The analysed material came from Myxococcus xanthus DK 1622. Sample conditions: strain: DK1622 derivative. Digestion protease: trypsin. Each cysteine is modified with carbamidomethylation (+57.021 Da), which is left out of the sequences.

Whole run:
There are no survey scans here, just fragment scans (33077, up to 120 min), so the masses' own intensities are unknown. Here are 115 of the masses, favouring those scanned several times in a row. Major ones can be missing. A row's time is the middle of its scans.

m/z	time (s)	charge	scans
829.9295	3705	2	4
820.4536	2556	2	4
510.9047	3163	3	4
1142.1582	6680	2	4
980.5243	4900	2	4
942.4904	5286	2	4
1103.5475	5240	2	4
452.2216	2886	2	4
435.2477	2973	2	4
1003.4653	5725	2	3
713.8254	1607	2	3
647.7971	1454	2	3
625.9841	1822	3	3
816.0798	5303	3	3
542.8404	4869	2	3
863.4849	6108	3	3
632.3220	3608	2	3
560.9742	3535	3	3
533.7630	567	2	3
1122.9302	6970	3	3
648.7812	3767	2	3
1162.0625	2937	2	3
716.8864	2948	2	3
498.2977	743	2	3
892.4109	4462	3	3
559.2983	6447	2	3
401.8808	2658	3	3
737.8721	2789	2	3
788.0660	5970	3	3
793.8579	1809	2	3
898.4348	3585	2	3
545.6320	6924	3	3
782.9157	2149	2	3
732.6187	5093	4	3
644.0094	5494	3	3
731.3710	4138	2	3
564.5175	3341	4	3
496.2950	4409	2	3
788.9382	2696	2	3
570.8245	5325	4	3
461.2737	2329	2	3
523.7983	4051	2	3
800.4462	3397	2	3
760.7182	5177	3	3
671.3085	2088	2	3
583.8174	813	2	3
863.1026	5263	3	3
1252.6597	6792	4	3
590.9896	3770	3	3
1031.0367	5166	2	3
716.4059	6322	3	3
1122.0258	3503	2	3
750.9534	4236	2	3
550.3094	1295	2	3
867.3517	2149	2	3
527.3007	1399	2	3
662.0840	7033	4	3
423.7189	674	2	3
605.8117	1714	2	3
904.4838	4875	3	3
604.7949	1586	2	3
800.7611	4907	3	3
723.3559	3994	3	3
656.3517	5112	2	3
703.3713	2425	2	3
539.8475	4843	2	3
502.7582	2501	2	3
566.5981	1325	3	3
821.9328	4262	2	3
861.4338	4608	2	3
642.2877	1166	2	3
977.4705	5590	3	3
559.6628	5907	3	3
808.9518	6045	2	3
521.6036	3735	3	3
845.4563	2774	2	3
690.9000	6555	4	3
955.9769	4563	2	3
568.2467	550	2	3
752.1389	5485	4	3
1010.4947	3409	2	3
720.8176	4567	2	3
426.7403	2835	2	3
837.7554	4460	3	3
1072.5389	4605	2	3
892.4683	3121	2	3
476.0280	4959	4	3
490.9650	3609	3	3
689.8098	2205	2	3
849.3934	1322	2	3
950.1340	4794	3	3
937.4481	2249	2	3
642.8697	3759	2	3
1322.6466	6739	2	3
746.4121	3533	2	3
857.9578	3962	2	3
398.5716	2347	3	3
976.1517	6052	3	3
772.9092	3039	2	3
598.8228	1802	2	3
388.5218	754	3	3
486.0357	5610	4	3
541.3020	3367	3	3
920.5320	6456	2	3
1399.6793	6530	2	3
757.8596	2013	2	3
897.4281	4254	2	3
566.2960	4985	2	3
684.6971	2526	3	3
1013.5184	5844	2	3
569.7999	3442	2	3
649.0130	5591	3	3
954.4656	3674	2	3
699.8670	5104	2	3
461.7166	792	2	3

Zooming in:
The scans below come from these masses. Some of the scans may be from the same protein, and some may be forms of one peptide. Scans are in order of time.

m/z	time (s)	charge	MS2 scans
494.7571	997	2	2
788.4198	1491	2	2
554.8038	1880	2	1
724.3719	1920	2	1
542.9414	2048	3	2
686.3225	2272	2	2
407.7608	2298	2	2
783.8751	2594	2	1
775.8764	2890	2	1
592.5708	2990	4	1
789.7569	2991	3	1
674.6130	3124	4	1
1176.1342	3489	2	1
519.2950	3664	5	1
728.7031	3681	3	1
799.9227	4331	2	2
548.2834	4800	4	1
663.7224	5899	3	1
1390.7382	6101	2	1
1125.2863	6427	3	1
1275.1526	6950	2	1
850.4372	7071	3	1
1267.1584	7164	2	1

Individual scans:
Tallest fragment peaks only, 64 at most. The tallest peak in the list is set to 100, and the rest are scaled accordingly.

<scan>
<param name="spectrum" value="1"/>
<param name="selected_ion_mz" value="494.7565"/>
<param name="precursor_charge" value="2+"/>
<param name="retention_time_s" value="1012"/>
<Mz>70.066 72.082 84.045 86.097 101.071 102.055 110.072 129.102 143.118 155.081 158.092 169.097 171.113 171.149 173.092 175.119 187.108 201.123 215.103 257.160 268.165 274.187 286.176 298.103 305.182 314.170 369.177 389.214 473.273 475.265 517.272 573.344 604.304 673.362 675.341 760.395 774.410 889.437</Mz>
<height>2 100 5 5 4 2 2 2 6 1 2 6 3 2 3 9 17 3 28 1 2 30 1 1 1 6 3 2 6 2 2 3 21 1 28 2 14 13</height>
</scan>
Ranking:
* VDVASQDVR [very high]
Interpreted peaks: imm(V) = 72.082, y2 = 274.187, b2 = 215.103, y6 = 675.341, y5 = 604.304, a2 = 187.108, y7 = 774.410, y8 = 889.437, y1 = 175.119, internal-VA-CO = 143.118, b3 = 314.170, imm(Q-NH3) = 84.045, imm(Q) = 101.071, internal-VA = 171.113, y4 = 517.272, y1-NH3 = 158.092, y3 = 389.214, y2-NH3 = 257.160, a3 = 286.176

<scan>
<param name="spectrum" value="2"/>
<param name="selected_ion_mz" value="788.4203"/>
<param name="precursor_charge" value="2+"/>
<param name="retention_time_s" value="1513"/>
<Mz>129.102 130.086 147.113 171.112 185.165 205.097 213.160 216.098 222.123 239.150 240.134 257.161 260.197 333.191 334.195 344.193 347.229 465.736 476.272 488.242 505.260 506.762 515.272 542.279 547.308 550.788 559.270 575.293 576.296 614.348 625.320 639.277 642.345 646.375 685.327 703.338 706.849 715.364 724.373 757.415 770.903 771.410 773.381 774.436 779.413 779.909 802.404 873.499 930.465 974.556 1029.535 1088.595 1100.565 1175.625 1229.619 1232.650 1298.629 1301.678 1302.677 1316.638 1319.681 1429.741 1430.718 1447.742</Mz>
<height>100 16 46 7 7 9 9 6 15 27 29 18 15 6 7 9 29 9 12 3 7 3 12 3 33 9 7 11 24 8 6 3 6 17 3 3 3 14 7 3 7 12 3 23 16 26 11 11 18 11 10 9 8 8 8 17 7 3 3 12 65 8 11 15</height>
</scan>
Ranking:
* KQSGSNTVQVAESIK [very high]
Interpreted peaks: y1-H2O = 129.102, y13 = 1319.681, y1 = 147.113, y5 = 547.308, y3 = 347.229, b2-NH3 = 240.134, b2-H2O = 239.150, parent-NH3(2+) = 779.909, y7 = 774.436, b2 = 257.161, b9 = 930.465, y6 = 646.375, y12 = 1232.650, parent-H2O(2+) = 779.413, y1-NH3 = 130.086, y14 = 1447.742, y2 = 260.197, b14(2+) = 715.364, y4 = 476.272, b10(2+) = 515.272, b13 = 1316.638, y8 = 873.499, y9 = 974.556, y14-NH3 = 1430.718, b8 = 802.404, b10 = 1029.535, b3 = 344.193, b9(2+) = 465.736, b11(2+) = 550.788, y10 = 1088.595, b14 = 1429.741, b12 = 1229.619, y11 = 1175.625, b11 = 1100.565, y14(2+) = 724.373, b13-H2O = 1298.629, internal-VA = 171.112, internal-QS = 216.098, y7-NH3 = 757.415, b7 = 703.338, b7-H2O = 685.327, b5 = 488.242, y13-H2O M+1 = 1302.677, b11-NH3(2+) = 542.279, y13-H2O = 1301.678, b10-NH3(2+) = 506.762, b14-NH3(2+) = 706.849

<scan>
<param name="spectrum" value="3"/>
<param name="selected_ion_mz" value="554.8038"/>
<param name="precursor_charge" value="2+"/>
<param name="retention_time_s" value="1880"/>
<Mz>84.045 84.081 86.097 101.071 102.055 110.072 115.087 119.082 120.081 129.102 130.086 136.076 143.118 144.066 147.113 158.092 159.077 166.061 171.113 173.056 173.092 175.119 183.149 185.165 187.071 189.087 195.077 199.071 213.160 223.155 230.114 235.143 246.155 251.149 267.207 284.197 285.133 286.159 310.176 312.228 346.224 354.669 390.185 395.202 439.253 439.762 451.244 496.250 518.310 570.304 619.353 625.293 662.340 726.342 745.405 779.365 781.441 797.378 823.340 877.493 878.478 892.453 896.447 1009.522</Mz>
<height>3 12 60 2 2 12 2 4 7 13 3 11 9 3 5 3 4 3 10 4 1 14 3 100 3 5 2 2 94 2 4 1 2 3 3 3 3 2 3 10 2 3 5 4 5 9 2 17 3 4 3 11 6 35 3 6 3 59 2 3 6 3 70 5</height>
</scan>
Ranking:
* VLVATETGYR [very high]
Interpreted peaks: a2 = 185.165, b2 = 213.160, y8 = 896.447, imm(L/I) = 86.097, y7 = 797.378, y6 = 726.342, y4 = 496.250, y1 = 175.119, y5 = 625.293, imm(Y) = 136.076, internal-VA = 171.113, b3 = 312.228, internal-VA-CO = 143.118, y7-H2O = 779.365, y9 = 1009.522, y7-H2O(2+) = 390.185, y3 = 395.202, internal-TG = 159.077, imm(E-H2O) = 84.045, y1-NH3 = 158.092, y6-H2O(2+) = 354.669, internal-LVA = 284.197, imm(E) = 102.055, internal-AT = 173.092

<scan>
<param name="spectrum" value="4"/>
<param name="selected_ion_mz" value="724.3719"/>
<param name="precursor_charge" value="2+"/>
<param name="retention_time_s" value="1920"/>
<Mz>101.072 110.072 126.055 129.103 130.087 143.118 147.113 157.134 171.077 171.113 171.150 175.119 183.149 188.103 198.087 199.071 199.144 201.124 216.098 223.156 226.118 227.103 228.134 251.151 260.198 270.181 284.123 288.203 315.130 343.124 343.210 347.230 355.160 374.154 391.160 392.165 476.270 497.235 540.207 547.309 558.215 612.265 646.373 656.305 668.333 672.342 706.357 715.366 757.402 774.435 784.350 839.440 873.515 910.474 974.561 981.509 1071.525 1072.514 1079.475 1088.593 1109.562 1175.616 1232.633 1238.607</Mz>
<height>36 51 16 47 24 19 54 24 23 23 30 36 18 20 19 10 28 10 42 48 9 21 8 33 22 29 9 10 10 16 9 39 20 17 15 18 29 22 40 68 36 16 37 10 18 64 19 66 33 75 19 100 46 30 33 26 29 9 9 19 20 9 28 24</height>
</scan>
Compared with scan 2, the neutral mass is about 128.10 Da lighter. Recurring here: that scan's y5, y6, y7, y8, y9, y10, y11 and y12. Shifted by that mass: scan 2's b3 to 216.098 (b2 here).
Ranking:
* QSGSNTVQVAESIK [very high]
Interpreted peaks: y7 = 774.435, y5 = 547.309, parent-H2O(2+) = 715.366, y1 = 147.113, y1-H2O = 129.103, y8 = 873.515, b2 = 216.098, y3 = 347.230, y6 = 646.373, b6-NH3 = 558.215, a1 = 101.072, y9 = 974.561, y7-NH3 = 757.402, y4 = 476.270, y12 = 1232.633, y1-NH3 = 130.087, internal-VA = 171.113, y2 = 260.198, a2 = 188.103, b2-H2O = 198.087, y10 = 1088.593, internal-VA-CO = 143.118, b8-H2O = 784.350, b4-NH3 = 343.124, b2-NH3 = 199.071, b7-H2O = 656.305, internal-TV = 201.124, y11 = 1175.616, internal-VQ = 228.134

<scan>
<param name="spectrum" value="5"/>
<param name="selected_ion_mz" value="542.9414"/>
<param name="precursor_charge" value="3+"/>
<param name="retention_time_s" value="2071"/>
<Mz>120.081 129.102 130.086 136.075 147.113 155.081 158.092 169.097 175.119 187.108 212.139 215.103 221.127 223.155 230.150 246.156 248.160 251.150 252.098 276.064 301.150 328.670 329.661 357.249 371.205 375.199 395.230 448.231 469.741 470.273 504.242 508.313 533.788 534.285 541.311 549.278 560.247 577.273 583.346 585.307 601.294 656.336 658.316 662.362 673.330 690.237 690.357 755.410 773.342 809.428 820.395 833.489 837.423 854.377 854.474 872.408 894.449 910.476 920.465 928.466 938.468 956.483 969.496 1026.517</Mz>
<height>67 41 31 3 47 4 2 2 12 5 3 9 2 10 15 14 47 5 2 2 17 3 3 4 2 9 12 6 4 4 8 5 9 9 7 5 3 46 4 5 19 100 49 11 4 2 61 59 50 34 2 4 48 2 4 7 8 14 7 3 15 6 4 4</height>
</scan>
Ranking:
* VRDVADVVDGPEEAR [very high]
Interpreted peaks: b6 = 656.336, b2-NH3(2+) = 120.081, b7 = 755.410, y7 = 773.342, y6 = 658.316, y5 = 601.294, y5(2+) = 301.150, y2 = 246.156, y1 = 175.119, internal-DV = 215.103, y3 = 375.199, y4 = 504.242, y8 = 872.408, b5 = 541.311, internal-DV-CO = 187.108, internal-GP = 155.081, b10 = 1026.517, b9 = 969.496, b8 = 854.474, b4 = 470.273, y6(2+) = 329.661, b6(2+) = 328.670, b3 = 371.205, y1-NH3 = 158.092

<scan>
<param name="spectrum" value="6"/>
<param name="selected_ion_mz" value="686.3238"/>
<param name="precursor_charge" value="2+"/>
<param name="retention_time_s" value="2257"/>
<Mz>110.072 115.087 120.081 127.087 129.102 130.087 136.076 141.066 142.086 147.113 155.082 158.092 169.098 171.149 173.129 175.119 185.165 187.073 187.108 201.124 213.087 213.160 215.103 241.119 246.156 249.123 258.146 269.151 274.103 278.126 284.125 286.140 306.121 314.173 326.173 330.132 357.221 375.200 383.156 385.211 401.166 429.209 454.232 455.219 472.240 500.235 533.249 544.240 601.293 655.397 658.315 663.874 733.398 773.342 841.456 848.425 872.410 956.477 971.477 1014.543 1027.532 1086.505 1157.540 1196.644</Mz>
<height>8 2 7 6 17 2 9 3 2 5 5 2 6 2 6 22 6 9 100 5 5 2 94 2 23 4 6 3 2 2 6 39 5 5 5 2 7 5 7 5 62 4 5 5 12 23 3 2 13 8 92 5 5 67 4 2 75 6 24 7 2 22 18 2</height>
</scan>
Relative to scan 5, this peptide measures about 255.17 Da lighter. The peaks in common include that scan's y1, y2, y3, y5, y6, y7 and y8. Shifted by that mass: scan 5's b4 to 215.103 (b2 here), b5 to 286.140 (b3 here), b6 to 401.166 (b4 here), b7 to 500.235 (b5 here).
Ranking:
* DVADVVDGPEEAR [very high]
Interpreted peaks: a2 = 187.108, b2 = 215.103, y6 = 658.315, y8 = 872.410, y7 = 773.342, b4 = 401.166, b3 = 286.140, y9 = 971.477, y2 = 246.156, b5 = 500.235, y10 = 1086.505, y1 = 175.119, y11 = 1157.540, y5 = 601.293, a5 = 472.240, internal-AD = 187.073, b4-H2O = 383.156, internal-GPE = 284.125, internal-GP-CO = 127.087, a3 = 258.146, internal-GP = 155.082, internal-DVV = 314.173, y3 = 375.200, internal-VADV = 385.211, internal-EEA = 330.132, y1-NH3 = 158.092

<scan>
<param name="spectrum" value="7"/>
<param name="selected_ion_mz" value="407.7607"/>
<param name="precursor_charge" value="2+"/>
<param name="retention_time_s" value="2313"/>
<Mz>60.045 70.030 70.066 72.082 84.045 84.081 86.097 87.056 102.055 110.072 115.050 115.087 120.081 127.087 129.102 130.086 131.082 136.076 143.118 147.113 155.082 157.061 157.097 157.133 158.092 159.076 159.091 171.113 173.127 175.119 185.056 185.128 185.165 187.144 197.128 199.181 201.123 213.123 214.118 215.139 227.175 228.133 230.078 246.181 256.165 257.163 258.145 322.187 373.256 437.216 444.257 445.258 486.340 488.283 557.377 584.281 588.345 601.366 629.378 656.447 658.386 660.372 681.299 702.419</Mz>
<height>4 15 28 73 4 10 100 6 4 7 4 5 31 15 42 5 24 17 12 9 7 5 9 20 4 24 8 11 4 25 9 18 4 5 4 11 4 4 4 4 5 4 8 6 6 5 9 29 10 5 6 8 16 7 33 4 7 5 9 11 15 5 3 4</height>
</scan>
Ranking:
* SAVALVVR [very high]
Interpreted peaks: imm(L/I) = 86.097, imm(V) = 72.082, y5 = 557.377, y1 = 175.119, a2 = 131.082, b2 = 159.076, internal-AL-CO = 157.133, internal-AL = 185.128, y4 = 486.340, internal-AV-CO = 143.118, y6 = 656.447, internal-AV = 171.113, y3 = 373.256, b3 = 258.145, y2-NH3 = 257.163, a1 = 60.045, y1-NH3 = 158.092

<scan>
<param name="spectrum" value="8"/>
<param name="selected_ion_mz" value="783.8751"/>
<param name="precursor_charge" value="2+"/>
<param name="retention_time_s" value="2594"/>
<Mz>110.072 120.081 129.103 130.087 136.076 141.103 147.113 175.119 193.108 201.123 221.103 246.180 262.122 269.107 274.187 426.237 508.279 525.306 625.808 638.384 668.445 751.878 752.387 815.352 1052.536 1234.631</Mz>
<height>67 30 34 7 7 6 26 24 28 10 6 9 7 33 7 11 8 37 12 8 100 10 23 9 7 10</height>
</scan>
Ranking:
* HMM[+15.9949]VSNVTGSFNVK [high]
Interpreted peaks: imm(H) = 110.072, y1-H2O = 129.103, b2 = 269.107, imm(F) = 120.081, y1 = 147.113, y7 = 752.387, y8(2+) = 426.237, internal-VT = 201.123, parent-CH4SO(2+) = 751.878, y2 = 246.180, b7 = 815.352, y10 = 1052.536, y1-NH3 = 130.087

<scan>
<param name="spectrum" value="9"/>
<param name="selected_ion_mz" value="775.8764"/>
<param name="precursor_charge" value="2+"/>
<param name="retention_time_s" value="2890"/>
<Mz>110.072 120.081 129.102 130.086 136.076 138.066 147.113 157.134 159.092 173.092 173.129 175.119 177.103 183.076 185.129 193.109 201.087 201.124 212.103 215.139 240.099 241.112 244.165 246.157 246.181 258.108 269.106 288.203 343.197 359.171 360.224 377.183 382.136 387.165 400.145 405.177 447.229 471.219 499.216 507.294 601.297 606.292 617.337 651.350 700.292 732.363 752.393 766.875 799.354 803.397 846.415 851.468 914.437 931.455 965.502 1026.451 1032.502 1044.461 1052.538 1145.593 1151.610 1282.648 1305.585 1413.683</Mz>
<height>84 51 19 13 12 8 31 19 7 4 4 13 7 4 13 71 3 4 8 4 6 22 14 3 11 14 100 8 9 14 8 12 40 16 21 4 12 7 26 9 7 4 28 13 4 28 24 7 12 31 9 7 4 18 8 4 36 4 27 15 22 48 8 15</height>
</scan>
Against scan 8, the neutral mass is about 16.00 Da lighter. Recurring here: scan 8's b2, y1, y2, y7 and y10. Moved by the same mass: scan 8's b7 to 799.354.
Ranking:
* HMMVSNVTGSFNVK [very high]
Interpreted peaks: b2 = 269.106, imm(H) = 110.072, imm(F) = 120.081, y12 = 1282.648, b3-H2O = 382.136, y1 = 147.113, y10 = 1052.538, b4 = 499.216, y7 = 752.393, y11 = 1151.610, a2 = 241.112, b3 = 400.145, y1-H2O = 129.102, y13 = 1413.683, y1-NH3 = 130.086, y6 = 651.350, b7 = 799.354, y2 = 246.181, y4 = 507.294, y3-NH3 = 343.197, b12 = 1305.585, y9 = 965.502, y3 = 360.224, a4 = 471.219, parent-H2O(2+) = 766.875, y8 = 851.468, b10-H2O = 1026.451, b6 = 700.292, b10 = 1044.461, internal-VT-CO = 173.129, internal-VT = 201.124

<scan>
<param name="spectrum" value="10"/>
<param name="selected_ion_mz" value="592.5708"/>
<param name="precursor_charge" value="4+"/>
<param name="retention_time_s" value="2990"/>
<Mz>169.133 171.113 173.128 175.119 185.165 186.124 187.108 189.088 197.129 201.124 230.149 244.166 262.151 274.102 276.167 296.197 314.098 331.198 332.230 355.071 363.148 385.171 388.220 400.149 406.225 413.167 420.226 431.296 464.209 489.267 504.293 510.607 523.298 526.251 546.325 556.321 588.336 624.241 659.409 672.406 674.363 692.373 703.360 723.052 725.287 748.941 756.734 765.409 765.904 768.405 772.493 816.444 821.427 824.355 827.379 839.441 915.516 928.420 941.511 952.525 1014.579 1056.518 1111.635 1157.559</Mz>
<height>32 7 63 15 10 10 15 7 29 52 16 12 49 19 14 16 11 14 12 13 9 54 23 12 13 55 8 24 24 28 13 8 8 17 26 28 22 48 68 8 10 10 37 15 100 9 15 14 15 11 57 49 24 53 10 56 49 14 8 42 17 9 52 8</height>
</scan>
Ranking:
* VTGDLTM[+15.9949]HGVTKPVVLDVTGPSK [very high]
Interpreted peaks: a2 = 173.128, y11 = 1111.635, b2 = 201.124, y8 = 816.444, y9 = 915.516, y7 = 703.360, y5 = 489.267, y11(2+) = 556.321, y4 = 388.220, y6 = 588.336, internal-TGD = 274.102, y10 = 1014.579, internal-PVV = 296.197, a3 = 230.149, y22(3+) = 756.734, y21(3+) = 723.052, b9 = 928.420, y3 = 331.198, y15(2+) = 748.941, y18(2+) = 941.511

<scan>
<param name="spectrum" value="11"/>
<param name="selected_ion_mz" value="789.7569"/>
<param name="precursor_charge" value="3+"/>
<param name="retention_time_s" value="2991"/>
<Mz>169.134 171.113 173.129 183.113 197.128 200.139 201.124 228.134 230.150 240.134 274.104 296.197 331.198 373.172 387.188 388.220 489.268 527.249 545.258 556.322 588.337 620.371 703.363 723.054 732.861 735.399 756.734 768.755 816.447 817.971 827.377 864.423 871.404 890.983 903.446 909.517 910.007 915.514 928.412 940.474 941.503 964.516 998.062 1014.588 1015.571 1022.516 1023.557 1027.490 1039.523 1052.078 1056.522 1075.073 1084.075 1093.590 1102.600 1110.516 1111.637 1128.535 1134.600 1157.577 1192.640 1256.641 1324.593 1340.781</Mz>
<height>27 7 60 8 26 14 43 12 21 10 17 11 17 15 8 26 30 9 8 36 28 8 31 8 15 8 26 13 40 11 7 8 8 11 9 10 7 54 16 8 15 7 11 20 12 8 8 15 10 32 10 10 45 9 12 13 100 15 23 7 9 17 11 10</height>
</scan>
The same neutral mass as scan 10, in a different charge state and at about the same time. Shared peaks include that scan's y8, y9, y10, y11, y11(2+), y18(2+), y21(3+) and y22(3+).
Ranking:
* VTGDLTM[+15.9949]HGVTKPVVLDVTGPSK [very high]
Interpreted peaks: y11 = 1111.637, a2 = 173.129, y9 = 915.514, y21(2+) = 1084.075, b2 = 201.124, y8 = 816.447, y11(2+) = 556.322, y21-CH4SO(2+) = 1052.078, y7 = 703.363, y5 = 489.268, y6 = 588.337, internal-PV-CO = 169.134, internal-PV = 197.128, y4 = 388.220, y22(3+) = 756.734, y22(2+) = 1134.600, a3 = 230.150, y10 = 1014.588, internal-TGD = 274.104, b12 = 1256.641, y3 = 331.198, b9 = 928.412, b4 = 373.172, y18(2+) = 941.503, b10 = 1027.490, b11 = 1128.535, b11-H2O = 1110.516, y22-CH4SO(2+) = 1102.600, internal-PVV = 296.197, y19(2+) = 998.062, y17(2+) = 890.983, b3-H2O = 240.134, y13 = 1340.781, y18-CH4SO(2+) = 909.517, y21-H2O(2+) = 1075.073, b12-CH4SO = 1192.640, internal-TGDL = 387.188, b2-H2O = 183.113, b9-CH4SO = 864.423, y21(3+) = 723.054, b8 = 871.404, y12(2+) = 620.371

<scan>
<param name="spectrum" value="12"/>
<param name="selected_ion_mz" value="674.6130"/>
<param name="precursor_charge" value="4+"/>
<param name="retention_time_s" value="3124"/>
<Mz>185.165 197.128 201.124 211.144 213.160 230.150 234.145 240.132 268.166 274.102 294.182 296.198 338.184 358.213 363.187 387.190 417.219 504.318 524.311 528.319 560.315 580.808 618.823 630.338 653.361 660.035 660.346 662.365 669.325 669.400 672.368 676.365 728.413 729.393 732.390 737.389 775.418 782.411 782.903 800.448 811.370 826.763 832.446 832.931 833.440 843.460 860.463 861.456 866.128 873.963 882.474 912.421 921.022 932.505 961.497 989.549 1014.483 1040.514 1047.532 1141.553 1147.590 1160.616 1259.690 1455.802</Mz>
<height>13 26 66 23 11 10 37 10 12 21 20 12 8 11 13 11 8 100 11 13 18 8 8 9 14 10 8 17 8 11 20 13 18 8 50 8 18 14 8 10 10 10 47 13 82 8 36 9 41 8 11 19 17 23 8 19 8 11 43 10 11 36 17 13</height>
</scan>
Compared with scan 10, this peptide measures about 328.17 Da heavier. Shared peaks include scan 10's b2. Moved by the same mass, divided by the ion's charge: scan 10's y21(3+) to 832.446 (y24(3+) here), y22(3+) to 866.128 (y25(3+) here).
Ranking:
* VTGDLTMHGVTKPVVLDVTGPSKESK [very high]
Interpreted peaks: y8 = 833.440, b2 = 201.124, y7 = 732.390, y24(3+) = 832.446, y10 = 1047.532, y25(3+) = 866.128, y2 = 234.145, y11 = 1160.616, internal-PV = 197.128, y9 = 932.505, internal-TGD = 274.102, y19(2+) = 989.549, b9 = 912.421, y14(2+) = 728.413, y18(2+) = 921.022, y12 = 1259.690, y14 = 1455.802, internal-VL-CO = 185.165, y3 = 363.187, internal-PVV = 296.198, b17(2+) = 882.474, internal-TGDL = 387.190, internal-PVVLD = 524.311, internal-VL = 213.160, y19(3+) = 660.035, a3 = 230.150, b3-H2O = 240.132, y12(2+) = 630.338, y11(2+) = 580.808, y6(2+) = 338.184, y8(2+) = 417.219, b13-H2O(2+) = 660.346, y21(3+) = 737.389, b17-NH3(2+) = 873.963

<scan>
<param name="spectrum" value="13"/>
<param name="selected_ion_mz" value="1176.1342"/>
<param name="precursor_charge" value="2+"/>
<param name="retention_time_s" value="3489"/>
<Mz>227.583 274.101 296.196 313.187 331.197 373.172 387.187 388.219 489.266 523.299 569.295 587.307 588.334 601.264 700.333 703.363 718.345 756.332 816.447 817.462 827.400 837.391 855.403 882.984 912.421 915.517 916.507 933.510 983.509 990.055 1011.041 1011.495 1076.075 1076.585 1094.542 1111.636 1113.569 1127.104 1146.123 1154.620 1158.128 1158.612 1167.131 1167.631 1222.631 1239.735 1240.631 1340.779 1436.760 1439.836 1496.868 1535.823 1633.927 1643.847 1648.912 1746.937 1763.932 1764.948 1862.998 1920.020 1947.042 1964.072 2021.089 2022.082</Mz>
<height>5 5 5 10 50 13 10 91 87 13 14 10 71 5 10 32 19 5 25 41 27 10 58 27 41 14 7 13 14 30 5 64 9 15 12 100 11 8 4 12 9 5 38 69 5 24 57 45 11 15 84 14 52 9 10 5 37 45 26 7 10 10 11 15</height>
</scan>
Compared with scan 11, this peptide measures about 16.00 Da lighter. Recurring here: scan 11's y4, y5, y6, y7, y8, y9, y11 and y13. Moved by the same mass, divided by the ion's charge: that scan's b8 to 855.403, b9 to 912.421, b10 to 1011.495, b12 to 1240.631, y17(2+) to 882.984.
Ranking:
* VTGDLTMHGVTKPVVLDVTGPSK [very high]
Interpreted peaks: y11 = 1111.636, y4 = 388.219, y5 = 489.266, y15 = 1496.868, y6 = 588.334, parent-NH3(2+) = 1167.631, b10 = 1011.495, b8 = 855.403, b12 = 1240.631, y16 = 1633.927, y3 = 331.197, y17 = 1764.948, y13 = 1340.779, y16(2+) = 817.462, b9 = 912.421, parent-H2O(2+) = 1167.131, b17 = 1763.932, y7 = 703.363, y19(2+) = 990.055, y17(2+) = 882.984, b18 = 1862.998, y8 = 816.447, y12 = 1239.735, b7 = 718.345, b20 M+1 = 2022.082, y14 = 1439.836, y21(2+) M+1 = 1076.585, b15 = 1535.823, b6-H2O = 569.295, y9 = 915.517, b4 = 373.172, y18(2+) = 933.510, b11-H2O = 1094.542, b14 = 1436.760, b20 = 2021.089, b7-H2O = 700.333, internal-TGDL = 387.187, b19-NH3 = 1947.042, b8-H2O = 837.391, y3-H2O = 313.187, b6 = 587.307, b16 = 1648.912, b19 = 1964.072, y21(2+) = 1076.075, b20(2+) = 1011.041, internal-TGD = 274.101, internal-PVV = 296.196, b12-H2O = 1222.631

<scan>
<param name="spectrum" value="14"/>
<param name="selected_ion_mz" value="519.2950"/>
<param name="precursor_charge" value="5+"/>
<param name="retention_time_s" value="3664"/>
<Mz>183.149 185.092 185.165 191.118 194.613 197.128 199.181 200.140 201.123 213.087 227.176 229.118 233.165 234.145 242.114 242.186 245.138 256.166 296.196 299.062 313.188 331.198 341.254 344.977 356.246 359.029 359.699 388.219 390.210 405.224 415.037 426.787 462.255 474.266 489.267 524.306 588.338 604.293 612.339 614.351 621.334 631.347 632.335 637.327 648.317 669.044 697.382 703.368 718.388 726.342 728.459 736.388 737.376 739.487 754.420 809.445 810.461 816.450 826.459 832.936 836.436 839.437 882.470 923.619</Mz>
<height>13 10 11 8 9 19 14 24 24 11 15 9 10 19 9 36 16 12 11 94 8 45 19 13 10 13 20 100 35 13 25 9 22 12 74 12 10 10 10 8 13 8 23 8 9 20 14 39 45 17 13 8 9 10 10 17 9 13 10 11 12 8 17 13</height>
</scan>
Compared with scan 13, this peptide measures about 241.18 Da heavier. The peaks in common include scan 13's y3, y4, y5, y6, y7 and y8. Shifted by that mass: scan 13's b4 to 614.351 (b6 here).
Ranking:
* LKVTGDLTMHGVTKPVVLDVTGPSK [high]
Interpreted peaks: y4 = 388.219, y5 = 489.267, y3 = 331.198, y7 = 703.368, b2 = 242.186, b19(3+) = 669.044, b3 = 341.254, y2 = 234.145, y5(2+) = 245.138, y8 = 816.450, internal-PVVLD = 524.306, internal-PVV = 296.196, y6 = 588.338, y4(2+) = 194.613, internal-GPS = 242.114, y3-H2O = 313.188, b6 = 614.351

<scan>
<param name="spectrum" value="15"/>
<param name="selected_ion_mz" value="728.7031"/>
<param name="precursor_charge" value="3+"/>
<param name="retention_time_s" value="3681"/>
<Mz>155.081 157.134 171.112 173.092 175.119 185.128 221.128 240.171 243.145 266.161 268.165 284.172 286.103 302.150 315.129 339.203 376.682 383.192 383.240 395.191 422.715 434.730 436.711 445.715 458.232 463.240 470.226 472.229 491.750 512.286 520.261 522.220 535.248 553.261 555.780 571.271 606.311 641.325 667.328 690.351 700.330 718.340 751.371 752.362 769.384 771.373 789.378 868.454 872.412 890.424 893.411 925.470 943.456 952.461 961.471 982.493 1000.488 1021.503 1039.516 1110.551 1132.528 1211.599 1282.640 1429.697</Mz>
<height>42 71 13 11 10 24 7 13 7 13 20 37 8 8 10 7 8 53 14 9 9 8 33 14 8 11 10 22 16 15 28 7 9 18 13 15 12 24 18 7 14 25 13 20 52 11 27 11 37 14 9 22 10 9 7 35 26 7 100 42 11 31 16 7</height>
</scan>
Ranking:
* ALPGIDSTFATAGGGVQEEVHK [very high]
Interpreted peaks: y10 = 1039.516, a2 = 157.134, internal-PGID = 383.192, y6 = 769.384, internal-PG = 155.081, y11 = 1110.551, y2 = 284.172, y9 = 982.493, y12 = 1211.599, y10(2+) = 520.261, y20(2+) = 1000.488, b2 = 185.128, y5 = 641.325, y8 = 925.470, y6-NH3 = 752.362, internal-LPG = 268.165, y20(3+) = 667.328, y13 = 1282.640, y9(2+) = 491.750, y4 = 512.286, internal-PGIDST = 571.271, y3 = 383.240, y2-H2O = 266.161, internal-GI = 171.112, y6-H2O = 751.371, y11(2+) = 555.780, y8(2+) = 463.240, internal-AT = 173.092, y7 = 868.454, y19-NH3(2+) = 943.456, internal-PGIDS = 470.226, y6-NH3(2+) = 376.682, y7(2+) = 434.730, y10-H2O = 1021.503, y14 = 1429.697, b4 = 339.203

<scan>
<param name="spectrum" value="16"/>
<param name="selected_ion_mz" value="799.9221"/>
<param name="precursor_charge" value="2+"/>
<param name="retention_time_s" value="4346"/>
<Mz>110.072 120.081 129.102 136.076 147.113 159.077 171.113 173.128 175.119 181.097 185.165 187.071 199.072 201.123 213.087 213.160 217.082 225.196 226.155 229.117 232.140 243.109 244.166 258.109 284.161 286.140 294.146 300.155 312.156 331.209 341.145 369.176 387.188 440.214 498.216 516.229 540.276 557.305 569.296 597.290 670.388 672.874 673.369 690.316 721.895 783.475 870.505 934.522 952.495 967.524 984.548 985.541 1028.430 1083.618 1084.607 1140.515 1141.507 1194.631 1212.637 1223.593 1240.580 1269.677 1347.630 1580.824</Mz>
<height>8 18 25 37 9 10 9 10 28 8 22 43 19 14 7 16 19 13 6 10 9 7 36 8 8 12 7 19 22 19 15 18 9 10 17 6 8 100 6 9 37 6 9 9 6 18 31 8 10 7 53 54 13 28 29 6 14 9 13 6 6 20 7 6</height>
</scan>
Ranking:
* ESLGEVNSLLPEGVR [very high]
Interpreted peaks: y5 = 557.305, y9 = 984.548, internal-GE = 187.071, y6 = 670.388, y8 = 870.505, y10 = 1083.618, y1 = 175.119, b3-H2O = 312.156, y12 = 1269.677, b2 = 217.082, y3 = 331.209, b2-H2O = 199.072, internal-LGE = 300.155, b4-H2O = 369.176, y7 = 783.475, b5-H2O = 498.216, internal-SL = 201.123, internal-GEV = 286.140, internal-GE-CO = 159.077, internal-EV = 229.117, internal-SL-CO = 173.128, internal-LG = 171.113, b4 = 387.188, b6-H2O = 597.290, y5-NH3 = 540.276, y9-NH3 = 967.524, b5 = 516.229

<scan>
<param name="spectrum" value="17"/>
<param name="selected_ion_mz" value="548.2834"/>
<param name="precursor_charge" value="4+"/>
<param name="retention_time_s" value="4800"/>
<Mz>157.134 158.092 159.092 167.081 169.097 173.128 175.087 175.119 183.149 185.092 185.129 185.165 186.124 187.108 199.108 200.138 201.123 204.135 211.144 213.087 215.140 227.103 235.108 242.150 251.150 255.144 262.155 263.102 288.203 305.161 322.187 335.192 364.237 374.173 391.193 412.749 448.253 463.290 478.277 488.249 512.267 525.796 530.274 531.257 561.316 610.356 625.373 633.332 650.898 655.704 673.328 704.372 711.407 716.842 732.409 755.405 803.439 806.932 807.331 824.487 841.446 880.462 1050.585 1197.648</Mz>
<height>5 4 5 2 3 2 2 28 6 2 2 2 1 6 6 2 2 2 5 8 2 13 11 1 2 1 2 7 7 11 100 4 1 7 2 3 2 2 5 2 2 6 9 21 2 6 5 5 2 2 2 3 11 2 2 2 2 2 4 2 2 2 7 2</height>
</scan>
Ranking:
* APDFFDTAKFPEITFKSTK [high]
Interpreted peaks: y6 = 711.407, y9 = 1050.585, y5 = 610.356, y9(2+) = 525.796, y3-H2O(2+) = 159.092, y3 = 335.192, b2 = 169.097, y7(2+) = 412.749, y15(2+) = 880.462, y7 = 824.487, y14(2+) = 806.932, y10 = 1197.648, y4 = 463.290

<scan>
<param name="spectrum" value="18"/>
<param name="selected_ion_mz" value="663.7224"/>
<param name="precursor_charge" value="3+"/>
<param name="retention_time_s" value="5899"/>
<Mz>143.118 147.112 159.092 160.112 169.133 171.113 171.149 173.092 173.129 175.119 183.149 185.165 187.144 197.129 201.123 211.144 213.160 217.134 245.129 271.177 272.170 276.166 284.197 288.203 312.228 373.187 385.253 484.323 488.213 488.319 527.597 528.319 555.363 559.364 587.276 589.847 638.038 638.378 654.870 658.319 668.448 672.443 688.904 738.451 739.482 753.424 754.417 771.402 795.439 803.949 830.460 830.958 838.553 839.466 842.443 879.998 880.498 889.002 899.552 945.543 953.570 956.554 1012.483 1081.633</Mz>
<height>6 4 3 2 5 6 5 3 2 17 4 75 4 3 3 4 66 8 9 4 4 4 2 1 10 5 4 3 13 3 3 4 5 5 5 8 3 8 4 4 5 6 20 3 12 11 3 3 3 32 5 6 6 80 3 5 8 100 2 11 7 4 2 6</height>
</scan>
Relative to scan 3, this peptide measures about 880.55 Da heavier. The peaks in common include scan 3's b2, b3 and y1.
Ranking:
* VLVATETGYRNILASILR [very high]
Interpreted peaks: y16(2+) = 889.002, y15(2+) = 839.466, a2 = 185.165, b2 = 213.160, y14(2+) = 803.949, y12(2+) = 688.904, y1 = 175.119, y17(2+) = 945.543, y13(2+) = 753.424, b3 = 312.228, y16-H2O(2+) M+1 = 880.498, y11(2+) = 638.378, y6 = 672.443, internal-VA-CO = 143.118, y15-NH3(2+) = 830.958, internal-VA = 171.113, y16-H2O(2+) = 879.998, y15-H2O(2+) = 830.460, y2-NH3 = 271.177, internal-AT = 173.092, y14-NH3(2+) = 795.439, internal-SI = 201.123, y4 = 488.319, internal-LVA = 284.197, internal-SI-CO = 173.129, y2 = 288.203

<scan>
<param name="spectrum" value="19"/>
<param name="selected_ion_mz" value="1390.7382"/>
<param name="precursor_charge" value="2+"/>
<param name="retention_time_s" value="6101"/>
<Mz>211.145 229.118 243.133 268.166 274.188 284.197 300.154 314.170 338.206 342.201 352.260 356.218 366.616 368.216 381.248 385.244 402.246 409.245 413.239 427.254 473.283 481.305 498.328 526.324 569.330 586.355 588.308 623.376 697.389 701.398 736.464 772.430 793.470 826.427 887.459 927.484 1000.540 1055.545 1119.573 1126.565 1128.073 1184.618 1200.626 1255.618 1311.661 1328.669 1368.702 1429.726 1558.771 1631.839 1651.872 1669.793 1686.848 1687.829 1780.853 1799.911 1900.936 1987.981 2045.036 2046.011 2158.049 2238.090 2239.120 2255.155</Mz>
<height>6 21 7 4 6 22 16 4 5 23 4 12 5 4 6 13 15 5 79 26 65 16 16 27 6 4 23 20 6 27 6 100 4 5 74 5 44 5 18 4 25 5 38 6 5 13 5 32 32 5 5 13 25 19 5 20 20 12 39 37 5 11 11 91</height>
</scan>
Ranking:
* LAVELPIGSTLQETQAELDALDAQVR [very high]
Interpreted peaks: y7 = 772.430, y21 = 2255.155, b4 = 413.239, y8 = 887.459, y4 = 473.283, y9 = 1000.540, y19 = 2045.036, y11 = 1200.626, y14 = 1558.771, y13 = 1429.726, b5 = 526.324, y6 = 701.398, y21(2+) = 1128.073, y15 = 1686.848, y5 = 588.308, internal-VEL = 342.201, b3 = 284.197, internal-VE = 229.118, y16 = 1799.911, b6 = 623.376, y17 = 1900.936, y21-NH3(2+) = 1119.573, a5 = 498.328, internal-AVE = 300.154, y3 = 402.246, y15-NH3 = 1669.793, a4 = 385.244, y12 = 1328.669, y18 = 1987.981, internal-EL = 243.133, b7 = 736.464, internal-PIGSTL = 569.330, y2 = 274.188, internal-LP = 211.145, internal-LPIG = 381.248, y12-NH3 = 1311.661, y22(2+) = 1184.618, b16 = 1651.872, internal-PIG = 268.166, internal-AEL = 314.170, b8 = 793.470

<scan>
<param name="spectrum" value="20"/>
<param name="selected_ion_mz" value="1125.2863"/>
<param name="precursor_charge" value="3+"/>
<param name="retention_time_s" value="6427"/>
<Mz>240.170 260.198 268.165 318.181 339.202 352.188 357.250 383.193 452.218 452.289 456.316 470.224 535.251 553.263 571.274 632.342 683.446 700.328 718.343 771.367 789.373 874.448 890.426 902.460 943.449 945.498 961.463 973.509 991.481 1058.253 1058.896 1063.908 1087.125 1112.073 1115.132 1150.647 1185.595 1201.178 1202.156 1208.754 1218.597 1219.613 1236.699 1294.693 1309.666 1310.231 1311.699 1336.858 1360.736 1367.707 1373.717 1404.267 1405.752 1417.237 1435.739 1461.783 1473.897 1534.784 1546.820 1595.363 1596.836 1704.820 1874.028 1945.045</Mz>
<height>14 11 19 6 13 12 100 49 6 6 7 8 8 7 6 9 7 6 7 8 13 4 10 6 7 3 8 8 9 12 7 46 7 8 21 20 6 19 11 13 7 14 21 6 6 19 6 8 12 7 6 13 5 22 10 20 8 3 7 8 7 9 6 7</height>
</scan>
Compared with scan 15, this peptide measures about 1189.75 Da heavier. Recurring here: that scan's b4. Moved by the same mass, divided by the ion's charge: scan 15's y2 to 1473.897 (y13 here), y10(2+) to 1115.132 (y21(2+) here), y11(2+) to 1150.647 (y22(2+) here), y20(2+) to 1595.363 (y31(2+) here), y20(3+) to 1063.908 (y31(3+) here).
Ranking:
* ALPGIDSTFATAGGGVQEEVHKGELLINLVPLK [very high]
Interpreted peaks: y3 = 357.250, internal-PGID = 383.193, y31(3+) = 1063.908, y24(2+) = 1236.699, y21(2+) = 1115.132, y22(2+) = 1150.647, y28(2+) = 1461.783, internal-LPG = 268.165, y23(2+) = 1201.178, y25(2+) = 1310.231, y11 = 1208.754, y27(2+) = 1404.267, b4 = 339.202, y26(2+) = 1360.736, y2 = 260.198, internal-PGIDS = 470.224, b10 = 973.509, y12 = 1336.858, y31(2+) = 1595.363, y13 = 1473.897, y30(2+) = 1546.820, y6 = 683.446, y4 = 456.316, b9 = 902.460, b5 = 452.289, internal-PGIDST = 571.274, a10 = 945.498

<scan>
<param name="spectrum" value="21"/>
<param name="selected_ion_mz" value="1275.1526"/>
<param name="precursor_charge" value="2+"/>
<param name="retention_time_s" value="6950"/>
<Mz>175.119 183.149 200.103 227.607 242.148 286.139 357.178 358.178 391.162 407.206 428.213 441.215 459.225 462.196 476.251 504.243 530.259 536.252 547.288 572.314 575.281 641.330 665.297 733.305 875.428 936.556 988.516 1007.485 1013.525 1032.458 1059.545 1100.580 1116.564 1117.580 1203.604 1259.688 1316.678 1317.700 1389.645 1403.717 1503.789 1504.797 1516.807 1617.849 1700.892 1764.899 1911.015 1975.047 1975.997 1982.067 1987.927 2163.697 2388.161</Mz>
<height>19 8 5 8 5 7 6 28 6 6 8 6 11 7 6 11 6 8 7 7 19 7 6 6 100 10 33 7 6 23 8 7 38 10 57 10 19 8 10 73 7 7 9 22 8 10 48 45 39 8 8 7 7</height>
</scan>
Ranking:
* FDIGAAPIM[+15.9949]TLSLSGALPIEEMTR [very high]
Interpreted peaks: y7 = 875.428, y13 = 1403.717, y11 = 1203.604, y18-CH4SO = 1911.015, y18 = 1975.047, y10 = 1116.564, y8 = 988.516, b3-H2O = 358.178, y15 = 1617.849, y1 = 175.119, b6 = 575.281, y12 = 1316.678, internal-PIM[+15.9949]T = 459.225, b5 = 504.243, y16 = 1764.899, y14 = 1516.807, y16-CH4SO = 1700.892, y9 = 1059.545, y4 = 536.252, y19-CH4SO = 1982.067, internal-PIM[+15.9949]TL = 572.314, a6 = 547.288, internal-DIG = 286.139, a5 = 476.251, y3 = 407.206, internal-DIGA = 357.178, y5 = 665.297, internal-GAA = 200.103, internal-IGA = 242.148

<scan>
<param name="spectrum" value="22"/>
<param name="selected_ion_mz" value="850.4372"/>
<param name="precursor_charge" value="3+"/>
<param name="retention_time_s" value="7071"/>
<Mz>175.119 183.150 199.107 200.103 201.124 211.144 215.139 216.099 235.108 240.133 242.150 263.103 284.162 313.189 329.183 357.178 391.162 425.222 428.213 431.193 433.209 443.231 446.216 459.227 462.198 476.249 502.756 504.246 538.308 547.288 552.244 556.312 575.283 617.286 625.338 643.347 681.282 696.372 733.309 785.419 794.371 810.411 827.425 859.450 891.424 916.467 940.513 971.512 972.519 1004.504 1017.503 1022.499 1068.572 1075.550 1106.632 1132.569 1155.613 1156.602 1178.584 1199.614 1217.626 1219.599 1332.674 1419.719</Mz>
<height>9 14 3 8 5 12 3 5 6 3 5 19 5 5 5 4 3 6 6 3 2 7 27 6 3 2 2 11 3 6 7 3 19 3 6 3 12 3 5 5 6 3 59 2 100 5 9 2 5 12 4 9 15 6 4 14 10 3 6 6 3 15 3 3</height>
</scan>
The same neutral mass as scan 21, at another charge, but 2 min later. A modification may sit on another residue here, which would move the fragments between the two sites. The peaks in common include that scan's b5, b6 and y1.
Ranking:
* FDIGAAPIMTLSLSGALPIEEM[+15.9949]TR [very high]
Interpreted peaks: y7 = 891.424, y7-CH4SO = 827.425, y7(2+) = 446.216, b6 = 575.283, b2 = 263.103, y11 = 1219.599, y10-CH4SO = 1068.572, internal-PI-CO = 183.150, y10 = 1132.569, y8 = 1004.504, y5 = 681.282, internal-PI = 211.144, b5 = 504.246, y1 = 175.119, y8-CH4SO = 940.513, internal-GAA = 200.103, y4 = 552.244, internal-PIMT = 443.231, y6 = 794.371, a6 = 547.288, y9 = 1075.550, b12-H2O = 1199.614, a2 = 235.108, b8 = 785.419, b9 = 916.467, internal-SGA = 216.099, internal-IGA = 242.150, internal-LSGA = 329.183, internal-IGAA = 313.189, internal-LS = 201.124, b10 = 1017.503, internal-DIGA = 357.178, internal-PIMTLS = 643.347, internal-TL = 215.139, internal-AAP = 240.133, y5-CH4SO = 617.286, b12 = 1217.626, y12 = 1332.674, y13 = 1419.719, b4 = 433.209, y8(2+) = 502.756, a5 = 476.249

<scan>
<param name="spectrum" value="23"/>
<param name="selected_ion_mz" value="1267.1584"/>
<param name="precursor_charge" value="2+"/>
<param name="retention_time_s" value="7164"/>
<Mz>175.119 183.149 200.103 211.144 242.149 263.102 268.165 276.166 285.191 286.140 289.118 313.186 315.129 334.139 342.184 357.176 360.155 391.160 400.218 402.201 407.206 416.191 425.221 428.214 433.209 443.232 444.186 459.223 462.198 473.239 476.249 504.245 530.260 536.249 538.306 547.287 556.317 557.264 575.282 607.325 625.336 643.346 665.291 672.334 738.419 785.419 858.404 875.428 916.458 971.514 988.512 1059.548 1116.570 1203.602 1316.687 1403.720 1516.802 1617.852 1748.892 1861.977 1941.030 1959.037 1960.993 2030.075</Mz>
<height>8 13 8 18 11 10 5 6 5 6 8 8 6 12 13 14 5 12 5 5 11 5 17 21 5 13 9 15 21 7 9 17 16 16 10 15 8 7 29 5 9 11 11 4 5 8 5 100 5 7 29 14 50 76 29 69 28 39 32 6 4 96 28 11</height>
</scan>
Compared with scan 22, the neutral mass is about 15.99 Da lighter. The peaks in common include that scan's b2, b4, b5, b6, b8, b9 and y1. Shifted by that mass: scan 22's y4 to 536.249, y5 to 665.291, y7 to 875.428, y8 to 988.512, y9 to 1059.548.
Ranking:
* FDIGAAPIMTLSLSGALPIEEMTR [very high]
Interpreted peaks: y7 = 875.428, y18 = 1959.037, y11 = 1203.602, y13 = 1403.720, y10 = 1116.570, y15 = 1617.852, y16 = 1748.892, b6 = 575.282, y12 = 1316.687, y8 = 988.512, y14 = 1516.802, internal-PI = 211.144, b5 = 504.245, y4 = 536.249, a6 = 547.287, y9 = 1059.548, internal-DIGA = 357.176, internal-PIMT = 443.232, internal-PI-CO = 183.149, internal-PIM = 342.184, y3 = 407.206, y5 = 665.291, internal-PIMTLS = 643.346, internal-IGA = 242.149, y19 = 2030.075, b2 = 263.102, a5 = 476.249, internal-IGAA = 313.186, internal-PIMTL = 556.317, y1 = 175.119, internal-GAA = 200.103, b8 = 785.419, internal-DIG = 286.140, y2 = 276.166, y17 = 1861.977, b4 = 433.209, y7-NH3 = 858.404, b9 = 916.458, y18-H2O = 1941.030, b7 = 672.334

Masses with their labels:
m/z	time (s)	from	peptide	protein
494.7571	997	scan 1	VDVASQDVR	RND transporter, hydrophobe/amphiphile efflux-1 (HAE1) family (Q1D847)
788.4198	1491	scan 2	KQSGSNTVQVAESIK	RND transporter, hydrophobe/amphiphile efflux-1 (HAE1) family (Q1D847)
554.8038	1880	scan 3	VLVATETGYR	RND transporter, hydrophobe/amphiphile efflux-1 (HAE1) family (Q1D847)
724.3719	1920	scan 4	QSGSNTVQVAESIK	RND transporter, hydrophobe/amphiphile efflux-1 (HAE1) family (Q1D847)
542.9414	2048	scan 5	VRDVADVVDGPEEAR	RND transporter, hydrophobe/amphiphile efflux-1 (HAE1) family (Q1D847)
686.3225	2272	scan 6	DVADVVDGPEEAR	RND transporter, hydrophobe/amphiphile efflux-1 (HAE1) family (Q1D847)
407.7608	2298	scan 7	SAVALVVR	RND transporter, hydrophobe/amphiphile efflux-1 (HAE1) family (Q1D847)
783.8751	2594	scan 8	HMM[+15.9949]VSNVTGSFNVK	YceI-like family protein (Q1D009)
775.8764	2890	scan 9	HMMVSNVTGSFNVK	YceI-like family protein (Q1D009)
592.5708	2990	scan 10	VTGDLTM[+15.9949]HGVTKPVVLDVTGPSK	YceI-like family protein (Q1D009)
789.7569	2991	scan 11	VTGDLTM[+15.9949]HGVTKPVVLDVTGPSK	YceI-like family protein (Q1D009)
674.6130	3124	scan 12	VTGDLTMHGVTKPVVLDVTGPSKESK	YceI-like family protein (Q1D009)
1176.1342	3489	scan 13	VTGDLTMHGVTKPVVLDVTGPSK	YceI-like family protein (Q1D009)
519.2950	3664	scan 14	LKVTGDLTMHGVTKPVVLDVTGPSK	YceI-like family protein (Q1D009)
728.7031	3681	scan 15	ALPGIDSTFATAGGGVQEEVHK	RND transporter, hydrophobe/amphiphile efflux-1 (HAE1) family (Q1D847)
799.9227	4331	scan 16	ESLGEVNSLLPEGVR	RND transporter, hydrophobe/amphiphile efflux-1 (HAE1) family (Q1D847)
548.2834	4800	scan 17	APDFFDTAKFPEITFKSTK	YceI-like family protein (Q1D009)
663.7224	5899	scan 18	VLVATETGYRNILASILR	RND transporter, hydrophobe/amphiphile efflux-1 (HAE1) family (Q1D847)
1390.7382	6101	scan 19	LAVELPIGSTLQETQAELDALDAQVR	RND transporter, hydrophobe/amphiphile efflux-1 (HAE1) family (Q1D847)
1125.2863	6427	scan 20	ALPGIDSTFATAGGGVQEEVHKGELLINLVPLK	RND transporter, hydrophobe/amphiphile efflux-1 (HAE1) family (Q1D847)
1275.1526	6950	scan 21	FDIGAAPIM[+15.9949]TLSLSGALPIEEMTR	RND transporter, hydrophobe/amphiphile efflux-1 (HAE1) family (Q1D847)
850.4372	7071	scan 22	FDIGAAPIMTLSLSGALPIEEM[+15.9949]TR	RND transporter, hydrophobe/amphiphile efflux-1 (HAE1) family (Q1D847)
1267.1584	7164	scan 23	FDIGAAPIMTLSLSGALPIEEMTR	RND transporter, hydrophobe/amphiphile efflux-1 (HAE1) family (Q1D847)

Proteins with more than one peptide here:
- Scans 1, 2, 3, 4, 5, 6, 7, 15, 16, 18, 19, 20, 21, 22 and 23: 13 peptides of RND transporter, hydrophobe/amphiphile efflux-1 (HAE1) family (MXAN_2967, Q1D847). These scans cover residues 99-107, 129-152, 252-266, 275-312, 502-519 and 557-615 of its 1046 residues.
- Scans 8, 9, 10, 11, 12, 13, 14 and 17: 5 peptides of YceI-like family protein (MXAN_5877, Q1D009). These scans cover residues 39-52, 90-108 and 117-144 of its 204 residues.